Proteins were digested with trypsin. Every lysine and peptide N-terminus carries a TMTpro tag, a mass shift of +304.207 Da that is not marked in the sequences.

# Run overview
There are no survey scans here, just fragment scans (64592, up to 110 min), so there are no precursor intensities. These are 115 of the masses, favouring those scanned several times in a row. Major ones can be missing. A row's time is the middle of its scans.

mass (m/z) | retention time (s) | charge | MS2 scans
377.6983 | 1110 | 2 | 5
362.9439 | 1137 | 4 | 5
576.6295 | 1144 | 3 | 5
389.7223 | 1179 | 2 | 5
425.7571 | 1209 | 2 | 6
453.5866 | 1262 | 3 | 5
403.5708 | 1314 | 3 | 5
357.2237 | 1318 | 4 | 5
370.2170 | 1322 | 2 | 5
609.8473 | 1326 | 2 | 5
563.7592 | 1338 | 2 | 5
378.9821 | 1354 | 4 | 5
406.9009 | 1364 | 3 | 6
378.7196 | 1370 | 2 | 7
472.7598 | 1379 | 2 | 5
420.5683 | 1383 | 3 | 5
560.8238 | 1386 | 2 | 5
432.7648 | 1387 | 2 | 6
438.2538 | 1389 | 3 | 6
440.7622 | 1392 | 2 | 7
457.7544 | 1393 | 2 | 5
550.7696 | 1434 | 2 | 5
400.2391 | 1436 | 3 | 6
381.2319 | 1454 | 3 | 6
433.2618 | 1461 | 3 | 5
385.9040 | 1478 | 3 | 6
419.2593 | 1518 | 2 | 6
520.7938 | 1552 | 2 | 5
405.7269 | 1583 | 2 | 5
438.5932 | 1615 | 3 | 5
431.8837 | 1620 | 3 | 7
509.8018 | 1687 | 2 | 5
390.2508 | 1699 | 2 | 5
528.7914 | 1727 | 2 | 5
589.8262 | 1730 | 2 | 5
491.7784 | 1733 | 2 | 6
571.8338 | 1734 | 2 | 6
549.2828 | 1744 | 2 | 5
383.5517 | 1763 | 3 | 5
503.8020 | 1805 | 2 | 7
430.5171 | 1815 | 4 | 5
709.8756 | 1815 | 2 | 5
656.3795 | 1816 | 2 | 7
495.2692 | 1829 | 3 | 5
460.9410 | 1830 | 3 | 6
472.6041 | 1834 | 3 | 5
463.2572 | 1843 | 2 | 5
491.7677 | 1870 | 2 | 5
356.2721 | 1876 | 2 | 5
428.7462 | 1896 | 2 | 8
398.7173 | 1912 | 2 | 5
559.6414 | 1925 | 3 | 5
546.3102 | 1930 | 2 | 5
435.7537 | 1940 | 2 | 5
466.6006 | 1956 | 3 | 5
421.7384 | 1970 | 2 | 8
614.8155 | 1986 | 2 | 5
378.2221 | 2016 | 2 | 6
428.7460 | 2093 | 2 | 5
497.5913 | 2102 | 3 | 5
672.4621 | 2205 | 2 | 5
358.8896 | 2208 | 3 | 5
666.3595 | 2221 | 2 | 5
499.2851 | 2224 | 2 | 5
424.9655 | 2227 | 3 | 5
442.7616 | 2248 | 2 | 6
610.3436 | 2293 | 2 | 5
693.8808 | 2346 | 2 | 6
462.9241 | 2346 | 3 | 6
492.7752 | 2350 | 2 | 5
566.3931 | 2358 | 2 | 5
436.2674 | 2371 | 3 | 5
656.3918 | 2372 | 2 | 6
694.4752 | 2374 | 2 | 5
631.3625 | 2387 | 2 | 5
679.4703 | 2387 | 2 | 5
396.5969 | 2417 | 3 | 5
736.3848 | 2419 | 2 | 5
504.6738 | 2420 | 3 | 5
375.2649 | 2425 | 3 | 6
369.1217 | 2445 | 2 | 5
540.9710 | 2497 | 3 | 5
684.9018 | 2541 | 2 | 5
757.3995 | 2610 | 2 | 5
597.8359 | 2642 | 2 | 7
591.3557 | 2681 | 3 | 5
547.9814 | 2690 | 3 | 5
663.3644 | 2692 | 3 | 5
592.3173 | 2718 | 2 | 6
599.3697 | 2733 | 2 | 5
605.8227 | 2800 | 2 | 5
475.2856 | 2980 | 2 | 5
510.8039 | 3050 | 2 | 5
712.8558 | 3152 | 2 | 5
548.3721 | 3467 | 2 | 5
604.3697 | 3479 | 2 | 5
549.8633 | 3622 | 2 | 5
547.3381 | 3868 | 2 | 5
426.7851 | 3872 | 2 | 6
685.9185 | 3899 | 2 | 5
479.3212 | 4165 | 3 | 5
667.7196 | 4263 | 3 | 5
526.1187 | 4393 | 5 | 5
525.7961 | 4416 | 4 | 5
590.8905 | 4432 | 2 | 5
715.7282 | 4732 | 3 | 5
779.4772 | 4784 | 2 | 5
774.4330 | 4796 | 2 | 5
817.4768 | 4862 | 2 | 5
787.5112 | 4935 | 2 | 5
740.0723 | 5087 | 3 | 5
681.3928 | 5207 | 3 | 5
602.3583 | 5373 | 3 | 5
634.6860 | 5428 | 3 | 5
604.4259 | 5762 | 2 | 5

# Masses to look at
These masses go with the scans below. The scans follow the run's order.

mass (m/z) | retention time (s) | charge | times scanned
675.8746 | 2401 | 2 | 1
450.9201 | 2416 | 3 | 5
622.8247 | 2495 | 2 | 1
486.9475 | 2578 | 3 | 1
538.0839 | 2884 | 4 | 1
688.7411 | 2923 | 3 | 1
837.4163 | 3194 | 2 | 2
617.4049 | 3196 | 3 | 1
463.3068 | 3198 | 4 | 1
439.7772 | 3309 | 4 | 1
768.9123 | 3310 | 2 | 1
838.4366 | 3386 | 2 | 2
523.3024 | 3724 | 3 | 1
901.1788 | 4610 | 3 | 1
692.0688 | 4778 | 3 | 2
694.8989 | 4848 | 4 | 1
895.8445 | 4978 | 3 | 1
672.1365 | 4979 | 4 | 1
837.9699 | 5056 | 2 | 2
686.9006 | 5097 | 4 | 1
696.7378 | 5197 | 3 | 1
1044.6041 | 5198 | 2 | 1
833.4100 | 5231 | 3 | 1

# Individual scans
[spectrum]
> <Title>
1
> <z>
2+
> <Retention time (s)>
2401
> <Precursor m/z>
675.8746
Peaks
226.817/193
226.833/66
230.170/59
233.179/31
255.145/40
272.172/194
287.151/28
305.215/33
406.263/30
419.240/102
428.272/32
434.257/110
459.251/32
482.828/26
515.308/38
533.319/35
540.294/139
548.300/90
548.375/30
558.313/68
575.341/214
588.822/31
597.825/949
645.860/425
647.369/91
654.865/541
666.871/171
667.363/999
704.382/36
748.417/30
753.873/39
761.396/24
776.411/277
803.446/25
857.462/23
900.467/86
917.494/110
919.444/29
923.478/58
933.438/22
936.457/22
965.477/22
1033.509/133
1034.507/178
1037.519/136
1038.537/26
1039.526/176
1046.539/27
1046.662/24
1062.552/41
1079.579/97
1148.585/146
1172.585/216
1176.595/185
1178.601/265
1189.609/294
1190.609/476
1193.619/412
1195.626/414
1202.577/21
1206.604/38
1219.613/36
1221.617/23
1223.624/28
Best candidate: ENVEFRPR
Estimated confidence: near certain
Close rivals: -
Identified fragments: 255.145 [y2-NH3], 272.172 [y2], 305.215 [tag ion], 406.263 [a1], 428.272 [y3], 434.257 [b1], 459.251 [y7^2], 540.294 [b6^2], 548.300 [b2], 558.313 [y4-NH3], 575.341 [y4], 588.822 [b7^2], 647.369 [b3], 666.871 [prec-H2O^2], 667.363 [prec-NH3^2], 704.382 [y5], 748.417 [a4], 776.411 [b4], 803.446 [y6], 900.467 [y7-NH3], 917.494 [y7], 923.478 [b5], 1062.552 [b6-NH3], 1079.579 [b6]

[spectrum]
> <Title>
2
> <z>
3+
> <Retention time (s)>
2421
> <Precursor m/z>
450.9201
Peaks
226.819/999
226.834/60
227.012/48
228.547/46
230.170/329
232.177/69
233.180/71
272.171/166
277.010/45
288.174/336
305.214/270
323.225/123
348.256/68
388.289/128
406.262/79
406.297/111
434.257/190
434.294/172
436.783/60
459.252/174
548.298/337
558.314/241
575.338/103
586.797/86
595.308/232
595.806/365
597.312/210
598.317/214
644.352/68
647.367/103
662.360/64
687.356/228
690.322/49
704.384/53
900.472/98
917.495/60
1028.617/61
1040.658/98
Same neutral mass as scan 1, at another charge and at about the same time. The peaks in common include that scan's b1, b2, b3, y2, y4, y5, y7 and y7^2.
Best candidate: ENVEFRPR
Estimated confidence: near certain
Close rivals: -
Identified fragments: 272.171 [y2], 288.174 [y4^2], 305.214 [tag ion], 406.262 [a1], 434.257 [b1], 459.252 [y7^2], 548.298 [b2], 558.314 [y4-NH3], 575.338 [y4], 647.367 [b3], 687.356 [y5-NH3], 704.384 [y5], 900.472 [y7-NH3], 917.495 [y7]

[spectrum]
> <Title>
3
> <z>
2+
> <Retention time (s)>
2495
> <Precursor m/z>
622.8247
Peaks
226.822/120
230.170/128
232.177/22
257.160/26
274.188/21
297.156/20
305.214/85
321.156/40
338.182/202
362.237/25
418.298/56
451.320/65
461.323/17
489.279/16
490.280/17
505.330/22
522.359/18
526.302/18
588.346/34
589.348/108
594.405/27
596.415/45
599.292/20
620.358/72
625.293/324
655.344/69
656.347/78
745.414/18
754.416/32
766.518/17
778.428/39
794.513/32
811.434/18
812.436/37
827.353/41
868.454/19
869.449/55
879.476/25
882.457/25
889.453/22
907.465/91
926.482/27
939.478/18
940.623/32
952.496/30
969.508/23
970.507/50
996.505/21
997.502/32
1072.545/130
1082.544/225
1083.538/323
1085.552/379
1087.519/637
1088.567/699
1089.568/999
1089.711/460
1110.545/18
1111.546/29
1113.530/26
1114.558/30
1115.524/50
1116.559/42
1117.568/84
Best candidate: LSDGTEYR
Estimated confidence: very likely
Close rivals: -
Identified fragments: 305.214 [tag ion], 321.156 [y2-NH3], 338.182 [y2], 418.298 [b1], 505.330 [b2], 620.358 [b3], 625.293 [y5], 778.428 [b5], 827.353 [y7], 879.476 [a6], 889.453 [b6-H2O], 907.465 [b6]

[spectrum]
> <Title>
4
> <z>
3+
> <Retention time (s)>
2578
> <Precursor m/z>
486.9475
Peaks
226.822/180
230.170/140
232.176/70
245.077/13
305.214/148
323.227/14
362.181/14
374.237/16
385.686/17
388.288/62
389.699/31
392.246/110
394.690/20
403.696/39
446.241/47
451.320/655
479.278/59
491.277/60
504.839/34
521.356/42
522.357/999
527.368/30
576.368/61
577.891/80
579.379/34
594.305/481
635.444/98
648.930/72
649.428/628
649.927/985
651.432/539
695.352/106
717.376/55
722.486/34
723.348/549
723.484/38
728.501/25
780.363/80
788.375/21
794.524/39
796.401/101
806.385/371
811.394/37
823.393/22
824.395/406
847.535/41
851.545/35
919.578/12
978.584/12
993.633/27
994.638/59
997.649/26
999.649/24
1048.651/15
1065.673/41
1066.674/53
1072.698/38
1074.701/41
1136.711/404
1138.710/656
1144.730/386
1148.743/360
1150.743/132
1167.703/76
Best candidate: SSDETIAK
Estimated confidence: near certain
Close rivals: -
Identified fragments: 305.214 [tag ion], 392.246 [b1], 451.320 [y1], 479.278 [b2], 522.357 [y2], 594.305 [b3], 635.444 [y3], 695.352 [a4], 723.348 [b4], 796.401 [a5], 806.385 [b5-H2O], 824.395 [b5]

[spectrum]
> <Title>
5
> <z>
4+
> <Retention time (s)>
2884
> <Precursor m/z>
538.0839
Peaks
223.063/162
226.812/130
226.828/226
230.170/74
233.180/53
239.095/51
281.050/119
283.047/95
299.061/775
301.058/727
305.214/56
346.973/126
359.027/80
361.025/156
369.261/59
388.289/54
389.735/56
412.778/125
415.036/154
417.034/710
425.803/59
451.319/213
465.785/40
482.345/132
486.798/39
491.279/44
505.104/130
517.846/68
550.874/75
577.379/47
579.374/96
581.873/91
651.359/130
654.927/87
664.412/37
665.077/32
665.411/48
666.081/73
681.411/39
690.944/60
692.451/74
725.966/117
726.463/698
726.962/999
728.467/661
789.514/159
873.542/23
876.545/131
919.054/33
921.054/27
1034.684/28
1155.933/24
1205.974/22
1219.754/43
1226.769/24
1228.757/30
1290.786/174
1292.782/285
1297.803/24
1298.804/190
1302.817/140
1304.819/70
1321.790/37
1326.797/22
Best candidate: KILHSPSPTEK
Estimated confidence: likely
Close rivals: -
Identified fragments: 305.214 [tag ion], 369.261 [b1^2], 389.735 [y4^2], 425.803 [b2^2], 451.319 [y1], 482.345 [b3^2], 550.874 [b4^2], 681.411 [y3]

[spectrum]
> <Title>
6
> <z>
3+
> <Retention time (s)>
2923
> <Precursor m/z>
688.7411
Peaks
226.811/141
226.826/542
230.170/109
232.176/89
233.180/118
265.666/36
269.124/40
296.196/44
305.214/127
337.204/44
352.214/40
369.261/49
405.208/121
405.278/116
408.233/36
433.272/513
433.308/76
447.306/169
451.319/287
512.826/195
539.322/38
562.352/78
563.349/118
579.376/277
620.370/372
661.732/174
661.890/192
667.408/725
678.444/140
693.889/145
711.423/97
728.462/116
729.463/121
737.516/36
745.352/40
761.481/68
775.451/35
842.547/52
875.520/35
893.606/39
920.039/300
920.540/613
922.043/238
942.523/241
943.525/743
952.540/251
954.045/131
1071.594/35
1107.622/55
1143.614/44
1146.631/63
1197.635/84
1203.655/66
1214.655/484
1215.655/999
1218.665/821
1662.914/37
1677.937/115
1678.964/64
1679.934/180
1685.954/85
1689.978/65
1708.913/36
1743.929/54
Best candidate: KGVMTNM(+15.99)VQK
Estimated confidence: near certain
Close rivals: -
Identified fragments: 305.214 [tag ion], 369.261 [b1^2], 433.308 [y1-H2O], 447.306 [b3^2], 451.319 [y1], 512.826 [b4^2], 562.352 [y2-NH3], 563.349 [b5^2], 579.376 [y2], 620.370 [b6^2], 667.408 [prec-CH4SO^3], 678.444 [y3], 693.889 [b7^2], 737.516 [b1], 761.481 [y4-CH4SO], 875.520 [y5-CH4SO], 893.606 [b3]

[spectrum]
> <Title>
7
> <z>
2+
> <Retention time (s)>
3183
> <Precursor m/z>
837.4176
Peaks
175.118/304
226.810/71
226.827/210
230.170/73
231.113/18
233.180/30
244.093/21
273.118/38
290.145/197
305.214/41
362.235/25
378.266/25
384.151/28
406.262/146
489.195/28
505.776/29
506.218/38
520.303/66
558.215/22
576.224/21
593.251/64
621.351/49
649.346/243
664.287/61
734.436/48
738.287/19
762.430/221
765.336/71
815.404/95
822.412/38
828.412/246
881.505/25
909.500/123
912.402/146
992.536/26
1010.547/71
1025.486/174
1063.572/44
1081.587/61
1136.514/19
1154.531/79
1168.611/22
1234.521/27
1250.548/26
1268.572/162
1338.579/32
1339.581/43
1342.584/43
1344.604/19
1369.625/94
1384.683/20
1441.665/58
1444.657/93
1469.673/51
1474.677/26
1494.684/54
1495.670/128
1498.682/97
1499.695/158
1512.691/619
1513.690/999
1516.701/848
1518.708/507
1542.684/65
Best candidate: TNEIFTASSEDR
Estimated confidence: near certain
Close rivals: -
Identified fragments: 175.118 [y1], 273.118 [y2-NH3], 290.145 [y2], 305.214 [tag ion], 378.266 [a1], 406.262 [b1], 489.195 [y4-NH3], 506.218 [y4], 520.303 [b2], 576.224 [y5-NH3], 593.251 [y5], 621.351 [a3], 649.346 [b3], 664.287 [y6], 734.436 [a4], 762.430 [b4], 765.336 [y7], 828.412 [prec-H2O^2], 881.505 [a5], 909.500 [b5], 912.402 [y8], 992.536 [b6-H2O], 1010.547 [b6], 1025.486 [y9], 1063.572 [b7-H2O], 1081.587 [b7], 1136.514 [y10-H2O], 1154.531 [y10], 1168.611 [b8], 1268.572 [y11], 1384.683 [b10]

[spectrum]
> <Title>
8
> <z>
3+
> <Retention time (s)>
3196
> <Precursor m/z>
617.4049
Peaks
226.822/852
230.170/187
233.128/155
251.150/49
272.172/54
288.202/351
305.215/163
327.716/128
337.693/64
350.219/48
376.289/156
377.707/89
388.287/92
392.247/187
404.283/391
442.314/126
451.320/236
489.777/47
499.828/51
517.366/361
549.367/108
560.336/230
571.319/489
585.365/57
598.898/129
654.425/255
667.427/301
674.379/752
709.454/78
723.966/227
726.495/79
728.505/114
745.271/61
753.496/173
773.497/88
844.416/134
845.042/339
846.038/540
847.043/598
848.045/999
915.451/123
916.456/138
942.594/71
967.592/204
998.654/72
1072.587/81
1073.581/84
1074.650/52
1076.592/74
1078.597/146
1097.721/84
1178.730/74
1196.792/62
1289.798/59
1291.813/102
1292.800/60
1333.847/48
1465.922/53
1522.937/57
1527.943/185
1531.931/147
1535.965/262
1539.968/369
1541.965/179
Best candidate: VIHVVDKK
Estimated confidence: near certain
Close rivals: -
Identified fragments: 305.215 [tag ion], 327.716 [b3^2], 350.219 [internal IHV], 376.289 [a1], 404.283 [b1], 442.314 [y2^2], 451.320 [y1], 499.828 [y3^2], 517.366 [b2], 549.367 [y4^2], 598.898 [y5^2], 654.425 [b3], 667.427 [y6^2], 723.966 [y7^2], 753.496 [b4], 967.592 [b6], 998.654 [y3], 1097.721 [y4], 1196.792 [y5], 1333.847 [y6]

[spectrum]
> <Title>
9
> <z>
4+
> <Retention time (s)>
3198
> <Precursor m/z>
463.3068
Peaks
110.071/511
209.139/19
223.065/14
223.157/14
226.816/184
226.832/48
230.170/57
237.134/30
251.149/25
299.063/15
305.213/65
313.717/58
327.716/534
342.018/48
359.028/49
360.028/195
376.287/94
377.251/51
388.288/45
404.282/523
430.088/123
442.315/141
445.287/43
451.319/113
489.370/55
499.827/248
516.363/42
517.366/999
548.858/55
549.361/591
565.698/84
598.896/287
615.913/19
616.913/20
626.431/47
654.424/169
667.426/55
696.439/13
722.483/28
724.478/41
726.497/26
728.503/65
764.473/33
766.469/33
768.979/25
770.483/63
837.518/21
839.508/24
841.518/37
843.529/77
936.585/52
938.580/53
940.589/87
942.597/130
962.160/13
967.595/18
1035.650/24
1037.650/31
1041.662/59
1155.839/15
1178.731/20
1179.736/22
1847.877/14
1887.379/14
Same neutral mass as scan 8, in a different charge state and at about the same time. Recurring here: that scan's b3^2, b6, y1, y2^2, y3^2, y4^2, y5^2 and y6^2.
Best candidate: VIHVVDKK
Estimated confidence: near certain
Close rivals: -
Identified fragments: 110.071 [immonium H], 209.139 [internal HV-CO], 223.157 [internal IH-CO], 237.134 [internal HV], 251.149 [internal IH], 305.213 [tag ion], 327.716 [b3^2], 376.287 [a1], 377.251 [b4^2], 404.282 [b1], 442.315 [y2^2], 445.287 [y6^3], 451.319 [y1], 489.370 [a2], 499.827 [y3^2], 517.366 [b2], 549.361 [y4^2], 598.896 [y5^2], 626.431 [a3], 654.424 [b3], 667.426 [y6^2], 967.595 [b6]

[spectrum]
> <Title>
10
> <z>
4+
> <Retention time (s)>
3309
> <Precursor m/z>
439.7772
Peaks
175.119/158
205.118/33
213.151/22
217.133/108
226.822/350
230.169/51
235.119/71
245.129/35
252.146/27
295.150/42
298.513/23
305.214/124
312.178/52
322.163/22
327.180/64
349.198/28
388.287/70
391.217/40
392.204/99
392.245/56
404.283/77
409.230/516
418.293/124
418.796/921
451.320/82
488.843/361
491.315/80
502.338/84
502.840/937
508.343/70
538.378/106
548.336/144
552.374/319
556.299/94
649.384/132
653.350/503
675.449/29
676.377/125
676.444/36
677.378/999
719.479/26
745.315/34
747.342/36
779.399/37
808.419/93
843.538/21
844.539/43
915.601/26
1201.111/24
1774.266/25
Best candidate: VKPAVPFPHR
Estimated confidence: near certain
Close rivals: -
Identified fragments: 175.119 [y1], 205.118 [y3^2], 217.133 [internal PF-CO], 235.119 [internal PH], 245.129 [internal PF], 295.150 [y2-NH3], 305.214 [tag ion], 312.178 [y2], 327.180 [y5^2], 391.217 [y3-H2O], 392.204 [y3-NH3], 404.283 [b1], 409.230 [y3], 418.796 [b2^2], 502.840 [b4^2], 552.374 [b5^2], 556.299 [y4], 653.350 [y5]

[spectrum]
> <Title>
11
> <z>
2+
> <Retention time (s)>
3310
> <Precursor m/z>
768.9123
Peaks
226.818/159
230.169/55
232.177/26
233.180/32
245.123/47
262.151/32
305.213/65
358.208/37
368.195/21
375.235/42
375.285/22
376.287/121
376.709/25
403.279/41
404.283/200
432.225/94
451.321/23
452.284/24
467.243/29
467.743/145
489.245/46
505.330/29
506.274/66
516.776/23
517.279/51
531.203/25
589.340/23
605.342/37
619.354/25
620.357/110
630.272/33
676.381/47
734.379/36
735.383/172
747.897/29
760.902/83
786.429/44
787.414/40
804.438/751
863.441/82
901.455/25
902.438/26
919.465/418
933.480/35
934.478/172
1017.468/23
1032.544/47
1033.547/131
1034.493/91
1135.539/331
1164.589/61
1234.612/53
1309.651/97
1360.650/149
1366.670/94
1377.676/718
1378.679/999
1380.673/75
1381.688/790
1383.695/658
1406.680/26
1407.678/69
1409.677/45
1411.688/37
Best candidate: none found
Some peaks fit a peptide that may have been co-isolated: VTDDQAVMLSR (2+, m/z 769.91): 262.151 [y2], 375.235 [y3], 505.330 [b2], 506.274 [y4], 605.342 [y5], 620.357 [b3], 676.381 [y6], 735.383 [b4], 804.438 [y7], 863.441 [b5], 919.465 [y8], 934.478 [b6], 1033.547 [b7], 1034.493 [y9], 1135.539 [y10], 1164.589 [b8]

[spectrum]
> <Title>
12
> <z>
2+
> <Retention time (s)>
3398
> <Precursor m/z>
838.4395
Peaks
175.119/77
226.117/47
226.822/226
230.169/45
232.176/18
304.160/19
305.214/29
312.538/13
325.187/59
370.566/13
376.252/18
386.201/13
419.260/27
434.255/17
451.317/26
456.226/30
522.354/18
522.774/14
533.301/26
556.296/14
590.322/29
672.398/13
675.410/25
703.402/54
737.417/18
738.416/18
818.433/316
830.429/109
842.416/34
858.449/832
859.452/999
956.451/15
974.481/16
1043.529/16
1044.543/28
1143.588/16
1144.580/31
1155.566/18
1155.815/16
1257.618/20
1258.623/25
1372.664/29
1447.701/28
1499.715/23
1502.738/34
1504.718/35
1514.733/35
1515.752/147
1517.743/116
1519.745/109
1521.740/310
Best candidate: NNGIDPQVMVER
Estimated confidence: near certain
Close rivals: -
Identified fragments: 175.119 [y1], 304.160 [y2], 305.214 [tag ion], 325.187 [internal PQV], 386.201 [y3-NH3], 419.260 [b1], 456.226 [internal PQVM], 533.301 [b2], 590.322 [b3], 675.410 [a4], 703.402 [b4], 818.433 [b5], 858.449 [y7], 956.451 [y8-NH3], 1043.529 [b7], 1143.588 [y10], 1257.618 [y11], 1258.623 [y11+i]

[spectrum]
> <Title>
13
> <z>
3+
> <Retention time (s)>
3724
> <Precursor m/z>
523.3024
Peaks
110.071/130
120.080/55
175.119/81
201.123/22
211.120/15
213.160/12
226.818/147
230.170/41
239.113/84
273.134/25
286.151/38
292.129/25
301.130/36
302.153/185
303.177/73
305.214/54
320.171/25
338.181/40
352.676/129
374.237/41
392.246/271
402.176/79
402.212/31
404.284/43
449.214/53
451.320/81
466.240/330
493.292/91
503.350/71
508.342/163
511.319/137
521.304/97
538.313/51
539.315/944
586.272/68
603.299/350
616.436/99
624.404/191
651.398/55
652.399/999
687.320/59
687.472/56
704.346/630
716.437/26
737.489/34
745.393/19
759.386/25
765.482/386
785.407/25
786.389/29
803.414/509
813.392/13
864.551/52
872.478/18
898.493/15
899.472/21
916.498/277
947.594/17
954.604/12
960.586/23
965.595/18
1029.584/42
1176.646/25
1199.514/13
Best candidate: SFIIVTHYQR
Estimated confidence: near certain
Close rivals: -
Identified fragments: 110.071 [immonium H], 120.080 [immonium F], 175.119 [y1], 201.123 [internal VT], 211.120 [internal TH-CO], 213.160 [internal IV], 239.113 [internal TH], 273.134 [internal HY-CO], 286.151 [y2-NH3], 292.129 [internal YQ], 301.130 [internal HY], 302.153 [y4^2], 303.177 [y2], 305.214 [tag ion], 320.171 [internal VTH-H2O], 338.181 [internal VTH], 352.676 [y5^2], 392.246 [b1], 402.176 [internal THY], 402.212 [y6^2], 449.214 [y3-NH3], 466.240 [y3], 511.319 [a2], 521.304 [b2-H2O], 539.315 [b2], 586.272 [y4-NH3], 603.299 [y4], 624.404 [a3], 652.399 [b3], 687.320 [y5-NH3], 704.346 [y5], 737.489 [a4], 765.482 [b4], 785.407 [y6-H2O], 786.389 [y6-NH3], 803.414 [y6], 864.551 [b5], 898.493 [y7-H2O], 899.472 [y7-NH3], 916.498 [y7], 947.594 [b6-H2O], 965.595 [b6], 1029.584 [y8], 1176.646 [y9]

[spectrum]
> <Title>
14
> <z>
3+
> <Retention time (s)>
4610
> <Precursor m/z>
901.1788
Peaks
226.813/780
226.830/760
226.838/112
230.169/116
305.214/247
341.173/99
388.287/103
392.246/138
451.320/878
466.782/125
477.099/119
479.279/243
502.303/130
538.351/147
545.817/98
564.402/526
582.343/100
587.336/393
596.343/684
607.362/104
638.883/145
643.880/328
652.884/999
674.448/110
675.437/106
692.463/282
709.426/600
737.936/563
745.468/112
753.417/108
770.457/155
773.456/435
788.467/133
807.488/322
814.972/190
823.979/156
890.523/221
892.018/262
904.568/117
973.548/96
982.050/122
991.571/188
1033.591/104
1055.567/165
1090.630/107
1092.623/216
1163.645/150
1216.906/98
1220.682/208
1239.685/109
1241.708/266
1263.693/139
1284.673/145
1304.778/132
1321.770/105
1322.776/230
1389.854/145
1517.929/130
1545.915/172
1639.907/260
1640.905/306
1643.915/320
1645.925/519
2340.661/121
Best candidate: RQPFVASTLLGATTM(+15.99)DQLK
Estimated confidence: near certain
Close rivals: -
Identified fragments: 305.214 [tag ion], 451.320 [y1], 466.782 [b5^2], 502.303 [b6^2], 545.817 [b7^2], 564.402 [y2], 587.336 [b8-H2O^2], 596.343 [b8^2], 643.880 [b9-H2O^2], 652.884 [b9^2], 674.448 [y3-H2O], 675.437 [y3-NH3], 692.463 [y3], 709.426 [b10^2], 737.936 [b11^2], 773.456 [b12^2], 807.488 [y4], 814.972 [b13-H2O^2], 823.979 [b13^2], 890.523 [y5-CH4SO], 991.571 [y6-CH4SO], 1055.567 [y6], 1090.630 [b7], 1092.623 [y7-CH4SO], 1220.682 [y9-CH4SO], 1284.673 [y9], 1545.915 [b12]

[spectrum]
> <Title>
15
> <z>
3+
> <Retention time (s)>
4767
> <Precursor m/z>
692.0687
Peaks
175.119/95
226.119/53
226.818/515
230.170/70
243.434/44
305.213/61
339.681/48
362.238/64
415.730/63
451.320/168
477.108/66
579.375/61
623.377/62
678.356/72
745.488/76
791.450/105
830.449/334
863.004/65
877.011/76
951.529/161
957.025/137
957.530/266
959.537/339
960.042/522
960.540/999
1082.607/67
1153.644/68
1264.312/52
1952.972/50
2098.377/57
Best candidate: GMAGGLIAIRPPVGSAFR
Estimated confidence: very likely
Close rivals: -
Identified fragments: 175.119 [y1], 305.213 [tag ion], 362.238 [b1], 415.730 [y8^2], 678.356 [b5], 791.450 [b6], 830.449 [y8], 877.011 [b16^2], 1082.607 [y10-NH3], 1153.644 [y11-NH3]

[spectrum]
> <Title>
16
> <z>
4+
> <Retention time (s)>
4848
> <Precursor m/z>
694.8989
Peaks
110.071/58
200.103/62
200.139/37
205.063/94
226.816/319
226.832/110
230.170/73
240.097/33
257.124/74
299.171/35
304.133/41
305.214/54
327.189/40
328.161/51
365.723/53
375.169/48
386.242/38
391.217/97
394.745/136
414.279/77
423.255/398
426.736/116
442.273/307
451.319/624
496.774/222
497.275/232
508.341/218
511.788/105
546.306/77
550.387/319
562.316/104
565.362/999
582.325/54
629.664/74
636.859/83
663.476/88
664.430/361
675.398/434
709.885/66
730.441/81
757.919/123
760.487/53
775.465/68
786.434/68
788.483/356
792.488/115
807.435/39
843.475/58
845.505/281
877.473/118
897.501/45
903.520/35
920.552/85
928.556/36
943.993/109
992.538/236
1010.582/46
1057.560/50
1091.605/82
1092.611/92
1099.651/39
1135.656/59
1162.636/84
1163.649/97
Best candidate: HPNQALGLHLEGPW(+31.99)LNLVK
Estimated confidence: very likely
Close rivals: -
Identified fragments: 110.071 [immonium H], 305.214 [tag ion], 327.189 [b3^2], 391.217 [b4^2], 414.279 [a1], 426.736 [b5^2], 442.273 [b1], 451.319 [y1], 511.788 [b7^2], 550.387 [y2], 629.664 [b14^3], 636.859 [b9^2], 663.476 [y3], 757.919 [b11^2], 760.487 [y4-NH3], 786.434 [b12^2], 943.993 [b14^2], 1057.560 [b16^2], 1135.656 [b8]

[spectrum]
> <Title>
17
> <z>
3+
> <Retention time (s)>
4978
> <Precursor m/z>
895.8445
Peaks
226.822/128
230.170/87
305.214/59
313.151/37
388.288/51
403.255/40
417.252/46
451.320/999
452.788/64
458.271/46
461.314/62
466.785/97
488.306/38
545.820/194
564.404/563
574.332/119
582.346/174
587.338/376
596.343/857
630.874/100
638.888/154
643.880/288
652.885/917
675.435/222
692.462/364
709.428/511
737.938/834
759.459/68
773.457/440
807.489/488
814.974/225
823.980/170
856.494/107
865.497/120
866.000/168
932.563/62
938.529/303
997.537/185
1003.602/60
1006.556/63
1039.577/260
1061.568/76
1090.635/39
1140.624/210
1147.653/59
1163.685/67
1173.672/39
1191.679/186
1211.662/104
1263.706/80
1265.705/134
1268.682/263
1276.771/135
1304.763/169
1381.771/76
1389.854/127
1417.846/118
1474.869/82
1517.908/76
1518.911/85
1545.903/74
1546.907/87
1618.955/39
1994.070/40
Against scan 14, this peptide measures about 16.00 Da lighter. Recurring here: scan 14's b11^2, b12, b12^2, b13^2, y1, y2, y3 and y4. Shifted by that mass: scan 14's y6 to 1039.577, y9 to 1268.682.
Best candidate: RQPFVASTLLGATTMDQLK
Estimated confidence: near certain
Close rivals: -
Identified fragments: 305.214 [tag ion], 417.252 [b4^2], 451.320 [y1], 458.271 [b5-NH3^2], 461.314 [b1], 466.785 [b5^2], 545.820 [b7^2], 564.404 [y2], 587.338 [b8-H2O^2], 596.343 [b8^2], 643.880 [b9-H2O^2], 652.885 [b9^2], 675.435 [y3-NH3], 692.462 [y3], 709.428 [b10^2], 737.938 [b11^2], 773.457 [b12^2], 807.489 [y4], 814.974 [b13-H2O^2], 823.980 [b13^2], 865.497 [b14-H2O^2], 866.000 [b14-H2O^2+i], 932.563 [b5], 938.529 [y5], 997.537 [b16^2], 1003.602 [b6], 1039.577 [y6], 1061.568 [b17^2], 1090.635 [b7], 1140.624 [y7], 1163.685 [a8], 1173.672 [b8-H2O], 1191.679 [b8], 1211.662 [y8], 1268.682 [y9], 1276.771 [a9], 1304.763 [b9], 1381.771 [y10], 1389.854 [a10], 1417.846 [b10], 1474.869 [b11], 1517.908 [a12], 1518.911 [a12+i], 1545.903 [b12], 1546.907 [b12+i], 1994.070 [b16]

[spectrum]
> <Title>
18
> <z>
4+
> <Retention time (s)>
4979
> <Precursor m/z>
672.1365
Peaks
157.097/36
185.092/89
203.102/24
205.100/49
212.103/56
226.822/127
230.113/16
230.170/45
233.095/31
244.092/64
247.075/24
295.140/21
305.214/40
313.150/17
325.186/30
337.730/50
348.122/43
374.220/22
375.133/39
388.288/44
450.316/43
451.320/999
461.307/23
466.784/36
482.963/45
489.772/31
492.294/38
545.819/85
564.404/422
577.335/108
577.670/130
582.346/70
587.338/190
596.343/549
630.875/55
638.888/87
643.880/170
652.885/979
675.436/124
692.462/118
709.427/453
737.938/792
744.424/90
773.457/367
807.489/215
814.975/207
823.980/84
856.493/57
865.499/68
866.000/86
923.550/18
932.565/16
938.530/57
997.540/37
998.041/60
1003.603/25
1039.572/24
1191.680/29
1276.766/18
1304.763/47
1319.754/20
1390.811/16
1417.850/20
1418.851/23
The same neutral mass as scan 17, in a different charge state and at about the same time. Shared peaks include scan 17's b13^2, b16^2, y1, y2, y3, y4, y5 and y6.
Best candidate: RQPFVASTLLGATTMDQLK
Estimated confidence: near certain
Close rivals: -
Identified fragments: 185.092 [internal TT-H2O], 203.102 [internal TT], 205.100 [internal TM-CO], 212.103 [internal GAT-H2O], 230.113 [internal GAT], 233.095 [internal TM], 244.092 [internal DQ], 247.075 [internal MD], 305.214 [tag ion], 348.122 [internal TMD], 375.133 [internal MDQ], 451.320 [y1], 466.784 [b5^2], 545.819 [b7^2], 564.404 [y2], 587.338 [b8-H2O^2], 596.343 [b8^2], 643.880 [b9-H2O^2], 652.885 [b9^2], 675.436 [y3-NH3], 692.462 [y3], 709.427 [b10^2], 737.938 [b11^2], 773.457 [b12^2], 807.489 [y4], 814.975 [b13-H2O^2], 823.980 [b13^2], 865.499 [b14-H2O^2], 866.000 [b14-H2O^2+i], 932.565 [b5], 938.530 [y5], 997.540 [b16^2], 998.041 [b16^2+i], 1003.603 [b6], 1039.572 [y6], 1191.680 [b8], 1276.766 [a9], 1304.763 [b9], 1417.850 [b10], 1418.851 [b10+i]

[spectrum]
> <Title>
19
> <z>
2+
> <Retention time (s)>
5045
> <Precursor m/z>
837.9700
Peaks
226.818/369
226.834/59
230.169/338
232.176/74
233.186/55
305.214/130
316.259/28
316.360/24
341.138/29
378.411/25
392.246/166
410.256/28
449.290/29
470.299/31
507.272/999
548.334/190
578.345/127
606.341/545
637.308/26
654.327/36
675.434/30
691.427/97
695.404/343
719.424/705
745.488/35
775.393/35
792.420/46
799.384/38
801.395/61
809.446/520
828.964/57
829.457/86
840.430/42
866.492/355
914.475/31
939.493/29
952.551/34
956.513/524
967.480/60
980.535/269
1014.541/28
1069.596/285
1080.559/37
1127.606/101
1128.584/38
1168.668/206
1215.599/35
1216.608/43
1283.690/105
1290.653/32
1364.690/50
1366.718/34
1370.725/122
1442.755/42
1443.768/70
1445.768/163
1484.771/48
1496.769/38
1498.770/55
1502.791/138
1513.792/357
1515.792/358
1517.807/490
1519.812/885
Best candidate: SDVLFNFN(-17.03)K
Estimated confidence: very likely
Close rivals: -
Identified fragments: 305.214 [tag ion], 392.246 [b1], 507.272 [b2], 548.334 [y2], 578.345 [a3], 606.341 [b3], 691.427 [a4], 695.404 [y3], 719.424 [b4], 792.420 [y4-NH3], 809.446 [y4], 828.964 [prec-H2O^2], 829.457 [prec-NH3^2], 866.492 [b5], 939.493 [y5-NH3], 956.513 [y5], 980.535 [b6], 1069.596 [y6], 1127.606 [b7], 1168.668 [y7], 1283.690 [y8]

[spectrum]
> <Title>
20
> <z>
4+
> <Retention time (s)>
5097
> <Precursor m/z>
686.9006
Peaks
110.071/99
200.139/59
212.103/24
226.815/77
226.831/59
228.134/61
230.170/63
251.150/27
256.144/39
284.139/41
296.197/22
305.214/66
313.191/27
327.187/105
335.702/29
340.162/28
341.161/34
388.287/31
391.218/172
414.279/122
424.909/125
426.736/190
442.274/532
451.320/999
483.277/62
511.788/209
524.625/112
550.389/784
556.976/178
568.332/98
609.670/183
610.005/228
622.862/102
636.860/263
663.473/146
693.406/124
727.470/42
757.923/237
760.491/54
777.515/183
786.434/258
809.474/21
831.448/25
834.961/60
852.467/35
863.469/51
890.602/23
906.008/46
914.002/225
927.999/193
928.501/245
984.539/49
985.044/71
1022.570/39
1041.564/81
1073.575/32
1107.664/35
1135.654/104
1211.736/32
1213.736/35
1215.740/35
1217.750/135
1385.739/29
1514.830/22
Against scan 16, the neutral mass is about 31.99 Da lighter. The peaks in common include scan 16's b7^2, b8, b9^2, b11^2, b12^2, y1, y2 and y3. Moved by the same mass, divided by the ion's charge: scan 16's b14^2 to 927.999, b16^2 to 1041.564.
Best candidate: HPNQALGLHLEGPWLNLVK
Estimated confidence: near certain
Close rivals: -
Identified fragments: 110.071 [immonium H], 200.139 [internal LN-CO], 212.103 [internal PN], 228.134 [internal LN], 251.150 [internal LH], 256.144 [internal PW-CO], 284.139 [internal PW], 305.214 [tag ion], 327.187 [b3^2], 340.162 [internal PNQ], 341.161 [internal GPW], 391.218 [b4^2], 414.279 [a1], 424.909 [b9^3], 426.736 [b5^2], 442.274 [b1], 451.320 [y1], 483.277 [b6^2], 511.788 [b7^2], 524.625 [b12^3], 550.389 [y2], 556.976 [b13^3], 568.332 [b8^2], 636.860 [b9^2], 663.473 [y3], 693.406 [b10^2], 757.923 [b11^2], 760.491 [y4-NH3], 777.515 [y4], 786.434 [b12^2], 834.961 [b13^2], 852.467 [b5], 890.602 [y5], 927.999 [b14^2], 928.501 [b14^2+i], 984.539 [b15^2], 985.044 [b15^2+i], 1022.570 [b7], 1041.564 [b16^2], 1107.664 [a8], 1135.654 [b8], 1213.736 [y8-NH3], 1514.830 [b11]

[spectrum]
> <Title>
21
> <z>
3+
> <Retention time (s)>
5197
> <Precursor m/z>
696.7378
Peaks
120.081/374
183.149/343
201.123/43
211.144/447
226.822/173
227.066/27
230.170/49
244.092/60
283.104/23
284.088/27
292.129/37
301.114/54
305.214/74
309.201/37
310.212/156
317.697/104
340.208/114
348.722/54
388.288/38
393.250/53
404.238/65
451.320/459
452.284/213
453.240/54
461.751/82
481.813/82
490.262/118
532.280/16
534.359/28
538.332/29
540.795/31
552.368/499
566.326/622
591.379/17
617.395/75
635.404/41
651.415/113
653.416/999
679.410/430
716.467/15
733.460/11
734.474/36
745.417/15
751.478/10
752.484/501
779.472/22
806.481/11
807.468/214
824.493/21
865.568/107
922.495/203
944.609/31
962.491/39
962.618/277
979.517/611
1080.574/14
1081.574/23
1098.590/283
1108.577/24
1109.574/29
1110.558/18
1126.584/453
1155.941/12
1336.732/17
Best candidate: FNLQDGFPLVTTK
Estimated confidence: near certain
Close rivals: -
Identified fragments: 120.081 [immonium F], 183.149 [internal PL-CO], 201.123 [internal VT], 211.144 [internal PL], 244.092 [internal QD], 301.114 [internal QDG], 305.214 [tag ion], 310.212 [internal PLV], 451.320 [y1], 452.284 [b1], 481.813 [y6^2], 534.359 [y2-H2O], 538.332 [a2], 552.368 [y2], 566.326 [b2], 635.404 [y3-H2O], 651.415 [a3], 653.416 [y3], 679.410 [b3], 734.474 [y4-H2O], 752.484 [y4], 779.472 [a4], 807.468 [b4], 865.568 [y5], 922.495 [b5], 944.609 [y6-H2O], 962.491 [b6-NH3], 962.618 [y6], 979.517 [b6], 1098.590 [a7], 1108.577 [b7-H2O], 1109.574 [b7-H2O+i], 1126.584 [b7], 1336.732 [b9]

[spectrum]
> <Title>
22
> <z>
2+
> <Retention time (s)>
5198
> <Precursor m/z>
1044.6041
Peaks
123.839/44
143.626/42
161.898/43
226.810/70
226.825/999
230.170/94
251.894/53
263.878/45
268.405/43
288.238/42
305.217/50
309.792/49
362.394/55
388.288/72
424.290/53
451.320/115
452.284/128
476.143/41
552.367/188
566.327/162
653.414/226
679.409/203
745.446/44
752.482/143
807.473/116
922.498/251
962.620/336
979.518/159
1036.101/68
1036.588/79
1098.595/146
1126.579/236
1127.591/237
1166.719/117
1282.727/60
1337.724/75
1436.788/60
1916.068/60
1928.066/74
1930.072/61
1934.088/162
The same neutral mass as scan 21, in a different charge state and at about the same time. Recurring here: that scan's b5, b6, b7, y1, y2, y3, y4 and y6.
Best candidate: FNLQDGFPLVTTK
Estimated confidence: near certain
Close rivals: -
Identified fragments: 305.217 [tag ion], 424.290 [a1], 451.320 [y1], 452.284 [b1], 552.367 [y2], 566.327 [b2], 653.414 [y3], 679.409 [b3], 752.482 [y4], 807.473 [b4], 922.498 [b5], 962.620 [y6], 979.518 [b6], 1036.101 [prec-NH3^2], 1098.595 [a7], 1126.579 [b7], 1127.591 [b7+i], 1166.719 [y8]

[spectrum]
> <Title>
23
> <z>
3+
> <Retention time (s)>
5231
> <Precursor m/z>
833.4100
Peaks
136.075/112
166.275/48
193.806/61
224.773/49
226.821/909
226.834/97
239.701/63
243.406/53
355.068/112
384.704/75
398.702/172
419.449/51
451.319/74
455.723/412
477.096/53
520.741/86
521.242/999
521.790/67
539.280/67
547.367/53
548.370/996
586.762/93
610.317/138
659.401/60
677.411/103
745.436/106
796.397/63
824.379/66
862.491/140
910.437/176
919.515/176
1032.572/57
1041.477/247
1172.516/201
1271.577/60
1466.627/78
Best candidate: SM(+15.99)AWNMMYMLGGGAEPK
Estimated confidence: near certain
Close rivals: -
Identified fragments: 136.075 [immonium Y], 451.319 [y1], 539.280 [b2], 548.370 [y2], 610.317 [b3], 659.401 [y3-H2O], 677.411 [y3], 796.397 [b4], 862.491 [y6], 910.437 [b5], 919.515 [y7], 1041.477 [b6], 1172.516 [b7], 1271.577 [b8-CH4SO], 1466.627 [b9]

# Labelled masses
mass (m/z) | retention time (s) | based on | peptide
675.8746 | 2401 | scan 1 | ENVEFRPR
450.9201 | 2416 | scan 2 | ENVEFRPR
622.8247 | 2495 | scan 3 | LSDGTEYR
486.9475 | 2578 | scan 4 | SSDETIAK
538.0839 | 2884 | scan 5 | KILHSPSPTEK (uncertain)
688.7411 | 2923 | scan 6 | KGVMTNM(+15.99)VQK
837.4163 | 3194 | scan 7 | TNEIFTASSEDR
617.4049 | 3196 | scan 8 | VIHVVDKK
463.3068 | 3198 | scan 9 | VIHVVDKK
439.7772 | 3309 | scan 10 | VKPAVPFPHR
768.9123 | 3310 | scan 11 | not assigned
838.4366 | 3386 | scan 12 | NNGIDPQVMVER
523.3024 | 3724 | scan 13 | SFIIVTHYQR
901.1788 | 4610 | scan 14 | RQPFVASTLLGATTM(+15.99)DQLK
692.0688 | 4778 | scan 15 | GMAGGLIAIRPPVGSAFR
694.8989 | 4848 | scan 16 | HPNQALGLHLEGPW(+31.99)LNLVK
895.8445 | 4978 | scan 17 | RQPFVASTLLGATTMDQLK
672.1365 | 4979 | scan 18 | RQPFVASTLLGATTMDQLK
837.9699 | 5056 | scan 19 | SDVLFNFN(-17.03)K
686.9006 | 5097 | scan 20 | HPNQALGLHLEGPWLNLVK
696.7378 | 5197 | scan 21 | FNLQDGFPLVTTK
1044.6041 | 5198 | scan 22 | FNLQDGFPLVTTK
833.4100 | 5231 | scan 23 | SM(+15.99)AWNMMYMLGGGAEPK